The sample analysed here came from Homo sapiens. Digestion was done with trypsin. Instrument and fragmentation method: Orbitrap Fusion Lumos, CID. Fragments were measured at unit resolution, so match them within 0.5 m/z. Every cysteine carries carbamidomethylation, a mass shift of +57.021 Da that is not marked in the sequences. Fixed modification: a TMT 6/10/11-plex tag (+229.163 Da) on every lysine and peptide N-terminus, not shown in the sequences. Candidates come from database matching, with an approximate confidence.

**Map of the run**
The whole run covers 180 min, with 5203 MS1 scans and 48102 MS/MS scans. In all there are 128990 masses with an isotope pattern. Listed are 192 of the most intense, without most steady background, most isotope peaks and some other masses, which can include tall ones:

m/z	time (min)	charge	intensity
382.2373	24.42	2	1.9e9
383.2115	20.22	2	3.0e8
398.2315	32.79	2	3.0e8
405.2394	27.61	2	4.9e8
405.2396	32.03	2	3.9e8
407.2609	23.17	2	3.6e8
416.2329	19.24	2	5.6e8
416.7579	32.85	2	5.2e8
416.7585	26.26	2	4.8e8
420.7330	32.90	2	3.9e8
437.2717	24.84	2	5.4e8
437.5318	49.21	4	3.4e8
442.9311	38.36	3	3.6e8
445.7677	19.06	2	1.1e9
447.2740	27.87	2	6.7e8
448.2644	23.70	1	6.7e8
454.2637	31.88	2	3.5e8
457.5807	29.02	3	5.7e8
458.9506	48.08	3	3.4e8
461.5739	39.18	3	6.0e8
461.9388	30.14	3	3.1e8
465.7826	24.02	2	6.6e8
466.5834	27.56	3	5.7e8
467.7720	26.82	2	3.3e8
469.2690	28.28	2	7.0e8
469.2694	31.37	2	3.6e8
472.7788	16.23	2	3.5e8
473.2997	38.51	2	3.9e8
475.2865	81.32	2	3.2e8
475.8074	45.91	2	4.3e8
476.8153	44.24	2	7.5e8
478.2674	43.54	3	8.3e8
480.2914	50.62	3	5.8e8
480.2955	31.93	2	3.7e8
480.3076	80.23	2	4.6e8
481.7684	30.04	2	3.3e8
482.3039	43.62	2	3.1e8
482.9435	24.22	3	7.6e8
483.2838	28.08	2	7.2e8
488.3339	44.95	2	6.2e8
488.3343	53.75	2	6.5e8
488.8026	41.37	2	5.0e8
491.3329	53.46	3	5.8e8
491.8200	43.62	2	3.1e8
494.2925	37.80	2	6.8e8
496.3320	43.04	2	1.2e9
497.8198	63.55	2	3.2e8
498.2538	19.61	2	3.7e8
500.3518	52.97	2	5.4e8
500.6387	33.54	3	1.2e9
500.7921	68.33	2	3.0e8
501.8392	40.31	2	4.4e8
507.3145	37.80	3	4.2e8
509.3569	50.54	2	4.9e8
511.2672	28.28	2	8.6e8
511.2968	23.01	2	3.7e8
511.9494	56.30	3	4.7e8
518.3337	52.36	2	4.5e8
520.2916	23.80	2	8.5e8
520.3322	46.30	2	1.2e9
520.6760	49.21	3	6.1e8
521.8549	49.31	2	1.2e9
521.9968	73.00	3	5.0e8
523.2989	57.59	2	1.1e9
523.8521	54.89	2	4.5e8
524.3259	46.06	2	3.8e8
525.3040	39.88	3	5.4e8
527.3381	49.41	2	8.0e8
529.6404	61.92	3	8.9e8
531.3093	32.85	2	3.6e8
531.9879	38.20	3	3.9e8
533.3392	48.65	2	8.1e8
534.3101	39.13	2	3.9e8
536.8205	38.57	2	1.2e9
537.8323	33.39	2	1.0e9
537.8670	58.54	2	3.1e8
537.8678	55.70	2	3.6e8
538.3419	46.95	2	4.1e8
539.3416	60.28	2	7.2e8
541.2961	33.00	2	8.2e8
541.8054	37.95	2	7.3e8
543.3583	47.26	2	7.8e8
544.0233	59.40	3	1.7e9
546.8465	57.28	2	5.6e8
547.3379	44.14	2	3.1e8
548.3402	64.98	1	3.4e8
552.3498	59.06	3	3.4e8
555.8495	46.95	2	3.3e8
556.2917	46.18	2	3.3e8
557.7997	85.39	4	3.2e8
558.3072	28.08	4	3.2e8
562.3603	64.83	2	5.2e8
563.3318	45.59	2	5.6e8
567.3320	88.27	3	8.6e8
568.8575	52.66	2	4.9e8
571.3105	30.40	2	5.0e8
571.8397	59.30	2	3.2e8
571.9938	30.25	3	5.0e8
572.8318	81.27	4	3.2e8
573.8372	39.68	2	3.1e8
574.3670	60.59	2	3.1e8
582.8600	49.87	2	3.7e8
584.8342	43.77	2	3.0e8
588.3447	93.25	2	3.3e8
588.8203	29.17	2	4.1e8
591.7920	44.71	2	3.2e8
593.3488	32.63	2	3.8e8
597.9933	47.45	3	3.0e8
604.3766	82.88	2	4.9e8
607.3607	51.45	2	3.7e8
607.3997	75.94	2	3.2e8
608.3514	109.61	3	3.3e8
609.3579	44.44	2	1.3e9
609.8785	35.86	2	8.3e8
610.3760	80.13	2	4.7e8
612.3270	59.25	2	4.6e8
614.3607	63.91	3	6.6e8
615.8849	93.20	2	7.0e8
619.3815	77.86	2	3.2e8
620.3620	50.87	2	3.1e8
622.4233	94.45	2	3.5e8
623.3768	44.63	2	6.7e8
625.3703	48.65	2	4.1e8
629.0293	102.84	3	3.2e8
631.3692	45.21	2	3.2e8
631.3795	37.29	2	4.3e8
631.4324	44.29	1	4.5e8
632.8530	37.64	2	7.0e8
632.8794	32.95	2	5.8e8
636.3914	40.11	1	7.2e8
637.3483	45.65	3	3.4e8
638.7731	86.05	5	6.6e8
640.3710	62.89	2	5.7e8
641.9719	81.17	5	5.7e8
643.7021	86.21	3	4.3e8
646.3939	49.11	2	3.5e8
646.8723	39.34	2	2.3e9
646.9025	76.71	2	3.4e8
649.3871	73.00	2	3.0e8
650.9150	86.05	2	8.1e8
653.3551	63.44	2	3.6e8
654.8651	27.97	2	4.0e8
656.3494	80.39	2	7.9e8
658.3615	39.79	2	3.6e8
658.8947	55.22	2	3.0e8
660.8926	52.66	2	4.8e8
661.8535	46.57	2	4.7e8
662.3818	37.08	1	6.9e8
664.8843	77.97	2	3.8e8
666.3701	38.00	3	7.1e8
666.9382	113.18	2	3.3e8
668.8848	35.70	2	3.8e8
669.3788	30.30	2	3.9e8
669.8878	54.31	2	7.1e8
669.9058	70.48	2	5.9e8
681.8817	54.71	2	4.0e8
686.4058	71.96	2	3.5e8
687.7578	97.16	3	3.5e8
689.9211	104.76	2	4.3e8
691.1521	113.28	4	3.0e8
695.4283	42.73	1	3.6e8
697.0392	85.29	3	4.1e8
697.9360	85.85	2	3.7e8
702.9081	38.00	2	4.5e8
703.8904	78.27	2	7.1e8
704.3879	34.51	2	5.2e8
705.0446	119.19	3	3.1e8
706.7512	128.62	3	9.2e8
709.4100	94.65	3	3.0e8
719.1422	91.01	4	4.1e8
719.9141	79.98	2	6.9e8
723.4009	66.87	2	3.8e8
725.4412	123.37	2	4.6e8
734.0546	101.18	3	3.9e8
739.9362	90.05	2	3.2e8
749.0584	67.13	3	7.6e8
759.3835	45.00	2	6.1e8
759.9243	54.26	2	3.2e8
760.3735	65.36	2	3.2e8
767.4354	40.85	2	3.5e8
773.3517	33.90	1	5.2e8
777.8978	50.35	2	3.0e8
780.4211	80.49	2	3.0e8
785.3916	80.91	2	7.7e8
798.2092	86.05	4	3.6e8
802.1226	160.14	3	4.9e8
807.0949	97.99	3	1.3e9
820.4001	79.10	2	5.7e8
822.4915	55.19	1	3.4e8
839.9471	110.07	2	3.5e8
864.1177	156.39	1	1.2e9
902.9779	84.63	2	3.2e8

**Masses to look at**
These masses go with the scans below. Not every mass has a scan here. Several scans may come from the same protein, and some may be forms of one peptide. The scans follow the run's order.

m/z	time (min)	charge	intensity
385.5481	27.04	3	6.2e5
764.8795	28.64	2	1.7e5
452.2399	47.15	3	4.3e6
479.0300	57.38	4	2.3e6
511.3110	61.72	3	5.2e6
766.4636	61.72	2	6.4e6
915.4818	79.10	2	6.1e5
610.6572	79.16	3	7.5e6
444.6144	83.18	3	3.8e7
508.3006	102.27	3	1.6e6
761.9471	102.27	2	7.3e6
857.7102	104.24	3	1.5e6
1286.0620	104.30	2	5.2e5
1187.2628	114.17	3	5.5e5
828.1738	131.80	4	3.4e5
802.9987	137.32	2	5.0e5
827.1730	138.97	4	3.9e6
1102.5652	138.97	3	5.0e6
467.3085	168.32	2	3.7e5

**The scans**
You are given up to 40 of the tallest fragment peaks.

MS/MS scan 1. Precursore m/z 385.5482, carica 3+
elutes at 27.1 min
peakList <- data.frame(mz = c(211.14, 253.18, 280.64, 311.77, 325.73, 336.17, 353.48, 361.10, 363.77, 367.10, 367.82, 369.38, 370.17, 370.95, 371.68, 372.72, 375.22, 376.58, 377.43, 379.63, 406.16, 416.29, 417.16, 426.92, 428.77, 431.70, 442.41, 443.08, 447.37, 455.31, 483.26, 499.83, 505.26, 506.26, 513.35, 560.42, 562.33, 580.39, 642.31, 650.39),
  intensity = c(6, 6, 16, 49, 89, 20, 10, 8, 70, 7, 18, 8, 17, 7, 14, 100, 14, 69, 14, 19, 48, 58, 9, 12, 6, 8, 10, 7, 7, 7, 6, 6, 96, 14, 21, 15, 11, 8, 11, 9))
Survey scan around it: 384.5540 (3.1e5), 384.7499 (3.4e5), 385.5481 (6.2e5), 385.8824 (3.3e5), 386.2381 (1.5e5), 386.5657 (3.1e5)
Call: SVPHVCAR
Conf.: 0.99
Protein: Protein transport protein Sec16A (SEC16A, O15027)
Annotation:
y3: 406.16
y4: 505.26
y4^2: 253.18
y5: 642.31
y6^2: 370.17
b2: 416.29
b3: 513.35
b4: 650.39
b4^2: 325.73
b5^2: 375.22
b6^2: 455.31
precursor-H2O^3: 379.63
b2+i: 417.16
y4+i: 506.26

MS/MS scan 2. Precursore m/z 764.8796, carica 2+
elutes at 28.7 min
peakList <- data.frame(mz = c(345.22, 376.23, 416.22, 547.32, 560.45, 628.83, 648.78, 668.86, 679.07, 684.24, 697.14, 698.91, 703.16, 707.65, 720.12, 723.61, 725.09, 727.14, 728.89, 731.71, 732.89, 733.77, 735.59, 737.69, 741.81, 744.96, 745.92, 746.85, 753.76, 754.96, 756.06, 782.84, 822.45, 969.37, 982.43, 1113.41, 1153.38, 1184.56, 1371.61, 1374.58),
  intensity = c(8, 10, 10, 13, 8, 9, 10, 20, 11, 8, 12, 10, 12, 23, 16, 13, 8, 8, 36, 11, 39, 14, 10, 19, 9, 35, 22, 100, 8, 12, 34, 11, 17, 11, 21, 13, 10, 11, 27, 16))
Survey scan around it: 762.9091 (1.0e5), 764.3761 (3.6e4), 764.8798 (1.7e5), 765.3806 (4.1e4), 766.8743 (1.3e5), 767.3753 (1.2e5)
Call: DAMCSSSANK
Conf.: 0.99
Protein: M-phase inducer phosphatase 3 (CDC25C, P30307)
Annotation:
y1: 376.23
y5: 735.59
y6: 822.45
y7: 982.43
y8: 1113.41
y9: 1184.56
b1: 345.22
b2: 416.22
b3: 547.32
b9: 1153.38
precursor-H2O^2: 756.06

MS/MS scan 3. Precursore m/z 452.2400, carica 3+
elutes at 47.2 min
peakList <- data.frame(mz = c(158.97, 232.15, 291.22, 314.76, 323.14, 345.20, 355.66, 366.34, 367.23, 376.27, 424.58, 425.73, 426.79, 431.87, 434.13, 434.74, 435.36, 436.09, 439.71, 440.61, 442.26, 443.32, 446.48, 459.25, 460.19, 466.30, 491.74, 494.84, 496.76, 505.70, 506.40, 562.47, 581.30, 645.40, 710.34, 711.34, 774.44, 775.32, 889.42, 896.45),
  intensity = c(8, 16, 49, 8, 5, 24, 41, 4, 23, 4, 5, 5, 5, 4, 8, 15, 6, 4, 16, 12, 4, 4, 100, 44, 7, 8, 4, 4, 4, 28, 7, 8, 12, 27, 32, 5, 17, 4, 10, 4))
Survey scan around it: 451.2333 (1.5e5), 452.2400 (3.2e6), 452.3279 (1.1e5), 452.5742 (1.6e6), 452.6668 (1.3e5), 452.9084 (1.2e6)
Call: HVDEWNIGR
Conf.: 0.99
Protein: Lysine-specific demethylase 4A (KDM4A, O75164)
Annotation:
y2: 232.15
y3: 345.20
y4: 459.25
y5: 645.40
y5^2: 323.14
y6: 774.44
y7: 889.42
y8^2: 494.84
b1: 367.23
b2: 466.30
b3: 581.30
b3^2: 291.22
b4: 710.34
b4^2: 355.66
b5: 896.45
b6^2: 505.70
b7^2: 562.47
y4-NH3: 442.26
b5-H2O^2: 439.71
b6-H2O^2: 496.76
precursor-H2O^3: 446.48
Imm-W: 158.97
y4+i: 460.19
b4+i: 711.34
y6+i: 775.32

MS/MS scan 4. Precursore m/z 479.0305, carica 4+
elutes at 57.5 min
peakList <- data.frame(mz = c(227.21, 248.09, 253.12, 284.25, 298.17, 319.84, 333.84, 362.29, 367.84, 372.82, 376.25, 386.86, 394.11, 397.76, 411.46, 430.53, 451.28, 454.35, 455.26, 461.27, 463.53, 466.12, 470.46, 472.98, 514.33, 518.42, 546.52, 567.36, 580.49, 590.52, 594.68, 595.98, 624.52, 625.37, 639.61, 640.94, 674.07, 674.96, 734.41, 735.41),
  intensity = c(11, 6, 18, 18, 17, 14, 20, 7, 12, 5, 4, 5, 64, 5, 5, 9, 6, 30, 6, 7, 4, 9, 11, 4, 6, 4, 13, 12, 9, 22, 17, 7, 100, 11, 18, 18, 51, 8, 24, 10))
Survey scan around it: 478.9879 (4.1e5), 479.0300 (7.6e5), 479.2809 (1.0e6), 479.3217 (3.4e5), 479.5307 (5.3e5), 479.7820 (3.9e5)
Call: SHLVGVKPFEADR
Conf.: 0.99
Protein: Protein transport protein Sec16A (SEC16A, O15027)
Annotation:
y6: 734.41
y6^2: 367.84
y7^2: 546.52
y8^2: 595.98
y9^2: 624.52
y10^2: 674.07
b2: 454.35
b3: 567.36
b3^2: 284.25
b4^2: 333.84
b5^2: 362.29
b7^2: 590.52
b7^3: 394.11
b12^3: 580.49
b2+i: 455.26
y6+i: 735.41

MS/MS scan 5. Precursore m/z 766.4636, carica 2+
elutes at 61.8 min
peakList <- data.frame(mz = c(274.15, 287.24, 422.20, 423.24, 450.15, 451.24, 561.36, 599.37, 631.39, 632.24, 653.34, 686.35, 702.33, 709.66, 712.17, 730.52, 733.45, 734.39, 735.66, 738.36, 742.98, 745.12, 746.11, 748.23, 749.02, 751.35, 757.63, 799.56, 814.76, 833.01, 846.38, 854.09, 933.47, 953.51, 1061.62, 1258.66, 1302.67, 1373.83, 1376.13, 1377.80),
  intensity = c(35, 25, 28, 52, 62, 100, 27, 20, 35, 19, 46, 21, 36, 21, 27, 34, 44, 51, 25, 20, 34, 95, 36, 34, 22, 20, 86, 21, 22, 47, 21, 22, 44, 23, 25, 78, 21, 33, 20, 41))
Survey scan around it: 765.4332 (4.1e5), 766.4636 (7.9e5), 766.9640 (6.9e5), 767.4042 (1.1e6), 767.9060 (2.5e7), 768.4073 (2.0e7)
Call: GALQSITAGQK
Conf.: 0.99
Protein: Lysine-specific demethylase 4A (KDM4A, O75164)
Annotation:
y3: 561.36
y5: 733.45
y6: 846.38
y7: 933.47
y8: 1061.62
b1: 287.24
b4: 599.37
b5: 686.35
b6: 799.56
b8-H2O: 953.51
precursor-H2O^2: 757.63

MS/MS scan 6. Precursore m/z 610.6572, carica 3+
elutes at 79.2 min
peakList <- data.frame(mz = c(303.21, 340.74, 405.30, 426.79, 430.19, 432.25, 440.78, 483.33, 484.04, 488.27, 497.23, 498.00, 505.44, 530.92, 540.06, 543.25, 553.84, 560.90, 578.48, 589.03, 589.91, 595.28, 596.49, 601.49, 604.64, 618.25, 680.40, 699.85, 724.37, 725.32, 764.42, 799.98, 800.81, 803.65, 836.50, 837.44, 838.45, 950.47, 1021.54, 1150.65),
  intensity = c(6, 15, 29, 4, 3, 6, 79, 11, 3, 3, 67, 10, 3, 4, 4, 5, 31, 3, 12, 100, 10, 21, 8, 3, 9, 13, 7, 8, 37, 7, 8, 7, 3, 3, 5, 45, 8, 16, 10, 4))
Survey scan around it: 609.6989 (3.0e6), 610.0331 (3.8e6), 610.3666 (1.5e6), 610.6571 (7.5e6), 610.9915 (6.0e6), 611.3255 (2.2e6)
Call: EALHEALLEYEAGR
Conf.: 0.99
Protein: Steroid hormone receptor ERR1 (ESRRA, P11474)
Annotation:
y3: 303.21
y4: 432.25
y5: 595.28
y6: 724.37
y7: 837.44
y8: 950.47
y9: 1021.54
y10: 1150.65
b2: 430.19
b3: 543.25
b4: 680.40
b4^2: 340.74
b5^2: 405.30
b6^2: 440.78
b7^2: 497.23
b8^2: 553.84
b9^2: 618.25
b10^2: 699.85
b11^2: 764.42
b12^2: 799.98
b7-H2O^2: 488.27
precursor-H2O^3: 604.64
y6+i: 725.32
y7+i: 838.45

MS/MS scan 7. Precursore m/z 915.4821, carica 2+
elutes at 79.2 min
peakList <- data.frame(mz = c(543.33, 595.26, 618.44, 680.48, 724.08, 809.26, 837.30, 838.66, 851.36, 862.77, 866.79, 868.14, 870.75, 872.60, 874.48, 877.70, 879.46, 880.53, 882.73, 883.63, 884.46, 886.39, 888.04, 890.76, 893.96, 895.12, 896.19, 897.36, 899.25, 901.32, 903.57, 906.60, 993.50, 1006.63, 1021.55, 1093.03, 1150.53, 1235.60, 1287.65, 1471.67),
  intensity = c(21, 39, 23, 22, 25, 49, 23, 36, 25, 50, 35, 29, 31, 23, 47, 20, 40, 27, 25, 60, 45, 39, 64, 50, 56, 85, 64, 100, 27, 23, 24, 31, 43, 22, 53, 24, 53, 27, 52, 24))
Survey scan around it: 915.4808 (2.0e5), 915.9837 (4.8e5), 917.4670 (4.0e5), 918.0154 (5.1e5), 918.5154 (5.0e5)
Same neutral mass as scan 6, at another charge and at about the same time. Shared peaks include scan 6's b3, b4, b9^2, y5, y7, y9 and y10.
Call: EALHEALLEYEAGR
Conf.: 0.99
Protein: Steroid hormone receptor ERR1 (ESRRA, P11474)
Annotation:
y5: 595.26
y7: 837.30
y9: 1021.55
y10: 1150.53
y11: 1287.65
y13: 1471.67
b3: 543.33
b4: 680.48
b5: 809.26
b7: 993.50
b9: 1235.60
b9^2: 618.44
precursor-H2O^2: 906.60

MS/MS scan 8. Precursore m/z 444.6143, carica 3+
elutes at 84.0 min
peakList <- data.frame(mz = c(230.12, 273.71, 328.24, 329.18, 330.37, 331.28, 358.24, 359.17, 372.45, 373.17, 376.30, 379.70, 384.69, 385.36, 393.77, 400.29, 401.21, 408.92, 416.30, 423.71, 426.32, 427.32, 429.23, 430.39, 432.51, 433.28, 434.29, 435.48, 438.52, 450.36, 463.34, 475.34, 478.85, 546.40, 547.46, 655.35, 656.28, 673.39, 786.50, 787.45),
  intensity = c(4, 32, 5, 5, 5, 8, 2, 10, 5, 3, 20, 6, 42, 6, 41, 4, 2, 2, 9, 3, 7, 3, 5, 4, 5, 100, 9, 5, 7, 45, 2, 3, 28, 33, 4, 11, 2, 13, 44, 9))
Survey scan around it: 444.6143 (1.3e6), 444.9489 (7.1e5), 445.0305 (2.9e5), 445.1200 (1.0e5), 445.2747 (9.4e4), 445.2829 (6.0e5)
Call: VESQLIGK
Conf.: 0.50
Protein: Isoform 3 of VPS10 domain-containing receptor SorCS1 (SORCS1, Q8WY21-3), if the peptide is right
Annotation:
y1: 376.30
y2: 433.28
y3: 546.40
y3^2: 273.71
y4^2: 330.37
b1: 329.18
b4: 673.39
b5: 786.50
b5^2: 393.77
b6^2: 450.36
b7^2: 478.85
y1-H2O: 358.24
y1-NH3: 359.17
y2-NH3: 416.30
b4-H2O: 655.35
b4-H2O^2: 328.24
b5-H2O^2: 384.69
y2+i: 434.29
y3+i: 547.46
b4-H2O+i: 656.28

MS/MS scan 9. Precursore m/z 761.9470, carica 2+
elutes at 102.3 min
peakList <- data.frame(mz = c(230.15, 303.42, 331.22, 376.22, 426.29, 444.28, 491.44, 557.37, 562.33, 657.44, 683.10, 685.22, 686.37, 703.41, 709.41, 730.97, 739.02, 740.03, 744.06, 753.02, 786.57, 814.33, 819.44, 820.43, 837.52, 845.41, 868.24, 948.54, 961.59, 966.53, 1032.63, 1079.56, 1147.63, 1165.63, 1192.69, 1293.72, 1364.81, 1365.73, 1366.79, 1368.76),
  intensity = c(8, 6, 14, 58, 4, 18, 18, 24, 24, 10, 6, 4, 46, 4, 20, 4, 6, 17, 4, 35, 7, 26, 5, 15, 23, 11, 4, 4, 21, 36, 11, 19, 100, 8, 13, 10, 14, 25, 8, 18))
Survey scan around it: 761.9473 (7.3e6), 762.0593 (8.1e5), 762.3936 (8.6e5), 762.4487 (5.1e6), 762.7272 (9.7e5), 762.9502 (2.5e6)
Call: TLLEQFADK
Conf.: 0.99
Protein: Ubiquitin carboxyl-terminal hydrolase 28 (USP28, Q96RU2)
Annotation:
y1: 376.22
y2: 491.44
y3: 562.33
y4: 709.41
y5: 837.52
y6: 966.53
y7: 1079.56
y8: 1192.69
b1: 331.22
b2: 444.28
b3: 557.37
b4: 686.37
b6: 961.59
b7: 1032.63
b8: 1147.63
y5-H2O: 819.44
y5-NH3: 820.43
y6-H2O: 948.54
b2-H2O: 426.29
a1: 303.42
a5: 786.57
precursor-H2O^2: 753.02

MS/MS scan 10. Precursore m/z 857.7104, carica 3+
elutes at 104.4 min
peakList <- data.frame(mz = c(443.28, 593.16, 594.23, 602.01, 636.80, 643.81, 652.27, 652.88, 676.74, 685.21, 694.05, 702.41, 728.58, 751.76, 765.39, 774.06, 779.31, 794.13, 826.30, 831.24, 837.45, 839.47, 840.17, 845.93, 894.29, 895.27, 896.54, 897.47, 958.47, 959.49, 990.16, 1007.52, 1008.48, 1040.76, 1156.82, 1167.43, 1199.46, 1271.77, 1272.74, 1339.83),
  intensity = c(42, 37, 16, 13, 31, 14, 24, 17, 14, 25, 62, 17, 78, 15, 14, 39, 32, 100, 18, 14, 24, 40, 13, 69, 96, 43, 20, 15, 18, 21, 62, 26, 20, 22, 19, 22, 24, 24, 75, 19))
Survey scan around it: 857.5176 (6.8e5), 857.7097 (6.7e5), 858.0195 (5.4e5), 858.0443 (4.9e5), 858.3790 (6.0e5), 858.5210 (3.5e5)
Call: TYFGPYDETTCIDWTDDSR
Conf.: 0.90
Protein: Periodic tryptophan protein 2 homolog (PWP2, Q15269)
Annotation:
y5: 593.16
y6: 779.31
y7: 894.29
y8: 1007.52
y9: 1167.43
y11^2: 685.21
b6: 958.47
b9^2: 652.27
b12^2: 839.47
b14^2: 990.16
b15^2: 1040.76
b18^2: 1199.46
b10-H2O^2: 694.05
b11-H2O^2: 774.06
y11-NH3^2 or y11-H2O^2: 676.74
y5+i: 594.23
y7+i: 895.27
y8+i: 1008.48

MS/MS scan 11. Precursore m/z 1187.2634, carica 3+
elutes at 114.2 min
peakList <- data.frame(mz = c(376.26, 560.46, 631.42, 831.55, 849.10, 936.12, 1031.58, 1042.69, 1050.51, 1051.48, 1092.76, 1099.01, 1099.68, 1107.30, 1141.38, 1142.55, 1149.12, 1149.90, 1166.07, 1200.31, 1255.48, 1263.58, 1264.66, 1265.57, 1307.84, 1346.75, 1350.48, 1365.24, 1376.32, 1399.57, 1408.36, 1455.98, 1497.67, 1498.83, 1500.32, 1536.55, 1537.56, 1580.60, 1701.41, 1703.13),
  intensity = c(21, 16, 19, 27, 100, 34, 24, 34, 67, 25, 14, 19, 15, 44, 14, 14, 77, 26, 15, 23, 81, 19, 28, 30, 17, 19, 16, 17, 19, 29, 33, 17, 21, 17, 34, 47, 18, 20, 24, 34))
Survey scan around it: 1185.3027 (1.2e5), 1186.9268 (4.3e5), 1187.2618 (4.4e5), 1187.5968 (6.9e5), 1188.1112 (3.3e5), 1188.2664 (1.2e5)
Call: GLSASYLEPDRYDEEEEGEESISLAAIK via the M+1 peak
Conf.: 0.99
Protein: RNA polymerase-associated protein LEO1 (LEO1, Q8WVC0)
Annotation:
y1: 376.26
y3: 560.46
y4: 631.42
y6: 831.55
y8: 1031.58
y11: 1346.75
y18^2: 1149.12
y22^2: 1376.32
y25^2: 1536.55
y26^2: 1580.60
b8: 1050.51
b13^2: 849.10
b16^2: 1042.69
b17^2: 1107.30
b19^2: 1200.31
b20^2: 1264.66
b21^2: 1307.84
b23^2: 1408.36
b25^2: 1500.32
y9-H2O: 1142.55
y20^2 or b20-H2O^2: 1255.48
b23-NH3^2 or b23-H2O^2: 1399.57
b8+i: 1051.48

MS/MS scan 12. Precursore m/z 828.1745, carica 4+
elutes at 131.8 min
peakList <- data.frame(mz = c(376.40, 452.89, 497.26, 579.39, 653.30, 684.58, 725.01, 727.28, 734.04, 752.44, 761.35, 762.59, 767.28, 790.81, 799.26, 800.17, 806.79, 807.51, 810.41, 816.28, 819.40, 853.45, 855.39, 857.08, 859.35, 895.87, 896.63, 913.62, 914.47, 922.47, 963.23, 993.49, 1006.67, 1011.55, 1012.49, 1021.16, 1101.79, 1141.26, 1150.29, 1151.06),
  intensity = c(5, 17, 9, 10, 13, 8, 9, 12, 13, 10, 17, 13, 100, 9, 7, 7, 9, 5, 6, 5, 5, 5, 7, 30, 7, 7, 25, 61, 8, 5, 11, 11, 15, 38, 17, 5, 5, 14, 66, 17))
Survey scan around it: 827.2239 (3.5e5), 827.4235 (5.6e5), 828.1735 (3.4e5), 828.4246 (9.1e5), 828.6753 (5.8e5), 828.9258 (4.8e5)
Call: EFFVTSAPW(+3.99)SVIDQQAIHPELNGATYR
Conf.: 0.40
Protein: C-terminal-binding protein 2 (CTBP2, P56545), if the peptide is right
Annotation:
y10^2: 579.39
y16^2: 913.62
y17^2: 963.23
y18^2: 1006.67
y19^2: 1101.79
y20^2: 1150.29
y20^3: 767.28
b3: 653.30
b4: 752.44
b5: 853.45
b7: 1011.55
y20-H2O^2: 1141.26
b6-H2O: 922.47
b7-H2O: 993.49
y15^2 or b13^2: 857.08
b7+i: 1012.49

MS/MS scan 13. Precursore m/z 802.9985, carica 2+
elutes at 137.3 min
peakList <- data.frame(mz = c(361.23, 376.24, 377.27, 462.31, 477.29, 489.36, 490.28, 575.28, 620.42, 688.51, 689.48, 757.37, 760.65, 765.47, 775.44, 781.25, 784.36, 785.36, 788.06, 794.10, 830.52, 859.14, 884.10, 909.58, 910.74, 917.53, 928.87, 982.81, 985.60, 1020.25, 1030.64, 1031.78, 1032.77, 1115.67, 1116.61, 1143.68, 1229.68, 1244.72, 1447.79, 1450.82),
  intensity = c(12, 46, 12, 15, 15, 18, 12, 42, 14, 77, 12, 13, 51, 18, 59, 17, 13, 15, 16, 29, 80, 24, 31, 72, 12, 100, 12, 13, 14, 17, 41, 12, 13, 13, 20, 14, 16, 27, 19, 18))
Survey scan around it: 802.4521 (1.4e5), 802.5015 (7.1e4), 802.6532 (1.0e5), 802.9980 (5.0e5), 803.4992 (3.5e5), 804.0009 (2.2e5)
Call: MTLISPLMLK
Conf.: 0.99
Protein: Lysine-specific demethylase 4A (KDM4A, O75164)
Annotation:
y1: 376.24
y2: 489.36
y3: 620.42
y5: 830.52
y6: 917.53
y7: 1030.64
y8: 1143.68
y9: 1244.72
b1: 361.23
b2: 462.31
b3: 575.28
b4: 688.51
b5: 775.44
b7: 985.60
b8: 1116.61
b9: 1229.68
b5-H2O: 757.37
precursor-H2O^2: 794.10
y1+i: 377.27
b4+i: 689.48
y7+i: 1031.78

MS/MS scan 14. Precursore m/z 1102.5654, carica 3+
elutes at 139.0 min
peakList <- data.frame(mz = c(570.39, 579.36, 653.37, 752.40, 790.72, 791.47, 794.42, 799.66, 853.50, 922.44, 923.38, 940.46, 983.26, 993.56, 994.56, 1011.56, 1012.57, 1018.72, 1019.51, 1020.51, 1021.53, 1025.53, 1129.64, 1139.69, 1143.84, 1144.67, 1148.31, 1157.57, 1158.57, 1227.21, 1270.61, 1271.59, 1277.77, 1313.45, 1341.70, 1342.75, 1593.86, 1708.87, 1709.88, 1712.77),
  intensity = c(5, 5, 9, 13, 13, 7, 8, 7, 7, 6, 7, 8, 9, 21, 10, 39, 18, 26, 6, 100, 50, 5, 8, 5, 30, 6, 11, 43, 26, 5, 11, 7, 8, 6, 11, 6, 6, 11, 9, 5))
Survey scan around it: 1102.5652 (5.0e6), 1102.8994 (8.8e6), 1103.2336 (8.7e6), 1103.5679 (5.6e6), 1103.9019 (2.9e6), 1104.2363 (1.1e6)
Call: EFFVTSAPWSVIDQQAIHPELNGATYR
Conf.: 0.99
Protein: C-terminal-binding protein 2 (CTBP2, P56545)
Annotation:
y7: 794.42
y8: 923.38
y9: 1020.51
y10: 1157.57
y10^2: 579.36
y11: 1270.61
y12: 1341.70
y14^2: 799.66
y15: 1712.77
y20^2: 1148.31
y22^2: 1227.21
y23^2: 1277.77
b3: 653.37
b4: 752.40
b5: 853.50
b6: 940.46
b7: 1011.56
b12: 1593.86
b13: 1708.87
b16^2: 1018.72
b18^2: 1143.84
b21^2: 1313.45
b6-H2O: 922.44
b7-H2O: 993.56
y14-H2O^2 or y14-NH3^2: 790.72
b15^2 or y26^3: 983.26
b7-H2O+i: 994.56
b7+i: 1012.57
y9+i: 1021.53
y10+i: 1158.57
y11+i: 1271.59
y12+i: 1342.75
b13+i: 1709.88

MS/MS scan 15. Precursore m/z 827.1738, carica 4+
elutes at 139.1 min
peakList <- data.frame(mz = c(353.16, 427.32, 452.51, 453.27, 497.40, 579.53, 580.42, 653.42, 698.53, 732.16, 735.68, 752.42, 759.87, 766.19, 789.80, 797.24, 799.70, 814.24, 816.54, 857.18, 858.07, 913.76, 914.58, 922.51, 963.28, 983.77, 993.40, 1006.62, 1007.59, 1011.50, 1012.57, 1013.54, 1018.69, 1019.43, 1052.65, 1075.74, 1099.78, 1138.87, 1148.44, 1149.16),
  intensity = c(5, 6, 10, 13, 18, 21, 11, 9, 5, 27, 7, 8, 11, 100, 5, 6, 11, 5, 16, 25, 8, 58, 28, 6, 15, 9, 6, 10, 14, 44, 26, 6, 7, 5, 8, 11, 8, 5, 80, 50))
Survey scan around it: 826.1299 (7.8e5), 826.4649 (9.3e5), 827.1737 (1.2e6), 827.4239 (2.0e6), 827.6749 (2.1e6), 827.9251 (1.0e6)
Same neutral mass as scan 14, in a different charge state and at about the same time. The peaks in common include that scan's b3, b4, b7, b16^2, y10^2, y14^2 and y20^2.
Call: EFFVTSAPWSVIDQQAIHPELNGATYR
Conf.: 0.90
Protein: C-terminal-binding protein 2 (CTBP2, P56545)
Annotation:
y10^2: 579.53
y13^2: 735.68
y14^2: 799.70
y15^2: 857.18
y16^2: 913.76
y17^2: 963.28
y18^2: 1006.62
y19^2: 1099.78
y20^2: 1148.44
y20^3: 766.19
b3: 653.42
b4: 752.42
b5^2: 427.32
b7: 1011.50
b16^2: 1018.69
b6-H2O: 922.51
b7-H2O: 993.40
b7+i: 1012.57

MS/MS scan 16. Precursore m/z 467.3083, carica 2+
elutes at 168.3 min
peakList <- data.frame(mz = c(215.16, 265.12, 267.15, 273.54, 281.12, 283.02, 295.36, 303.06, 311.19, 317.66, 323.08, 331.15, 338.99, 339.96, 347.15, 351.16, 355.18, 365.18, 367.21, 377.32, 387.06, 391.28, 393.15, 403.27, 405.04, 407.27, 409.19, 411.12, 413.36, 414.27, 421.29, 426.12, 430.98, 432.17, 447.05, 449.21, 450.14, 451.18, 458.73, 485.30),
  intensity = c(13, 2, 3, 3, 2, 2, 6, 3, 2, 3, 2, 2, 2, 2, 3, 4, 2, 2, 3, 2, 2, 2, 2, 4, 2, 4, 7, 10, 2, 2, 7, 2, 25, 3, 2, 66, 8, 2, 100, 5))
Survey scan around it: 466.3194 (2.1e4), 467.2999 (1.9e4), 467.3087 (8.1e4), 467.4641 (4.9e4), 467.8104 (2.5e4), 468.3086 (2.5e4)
Call: unknown

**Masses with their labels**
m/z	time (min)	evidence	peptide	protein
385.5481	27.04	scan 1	SVPHVCAR	SEC16A
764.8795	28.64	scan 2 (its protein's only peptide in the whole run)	DAMCSSSANK	CDC25C (rests on one peptide)
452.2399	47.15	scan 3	HVDEWNIGR	KDM4A
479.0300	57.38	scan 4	SHLVGVKPFEADR	SEC16A
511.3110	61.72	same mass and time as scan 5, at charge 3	GALQSITAGQK	KDM4A
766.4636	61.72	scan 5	GALQSITAGQK	KDM4A
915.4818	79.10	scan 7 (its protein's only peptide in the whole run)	EALHEALLEYEAGR	ESRRA (rests on one peptide)
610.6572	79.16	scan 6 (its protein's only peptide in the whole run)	EALHEALLEYEAGR	ESRRA (rests on one peptide)
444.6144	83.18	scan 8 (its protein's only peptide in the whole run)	VESQLIGK (only a guess)	SORCS1, if the peptide is right (rests on one peptide)
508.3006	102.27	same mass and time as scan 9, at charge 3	TLLEQFADK	USP28
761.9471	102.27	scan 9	TLLEQFADK	USP28
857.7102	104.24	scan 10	TYFGPYDETTCIDWTDDSR	PWP2
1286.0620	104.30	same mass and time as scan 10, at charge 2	TYFGPYDETTCIDWTDDSR	PWP2
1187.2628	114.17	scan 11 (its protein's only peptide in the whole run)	GLSASYLEPDRYDEEEEGEESISLAAIK via the M+1 peak	LEO1 (rests on one peptide)
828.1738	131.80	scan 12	EFFVTSAPW(+3.99)SVIDQQAIHPELNGATYR (only a guess)	CTBP2, if the peptide is right
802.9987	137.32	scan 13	MTLISPLMLK	KDM4A
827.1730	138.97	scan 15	EFFVTSAPWSVIDQQAIHPELNGATYR	CTBP2
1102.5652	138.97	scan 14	EFFVTSAPWSVIDQQAIHPELNGATYR	CTBP2
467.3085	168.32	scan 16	unlabelled	-

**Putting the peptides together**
- Scans 1 and 4: 2 peptides of Protein transport protein Sec16A (SEC16A, O15027). These scans cover residues 616-628 and 1446-1453 of its 2357 residues.
- Scans 3, 5 and 13: 3 peptides of Lysine-specific demethylase 4A (KDM4A, O75164). These scans cover residues 144-152, 242-251 and 894-904 of its 1064 residues.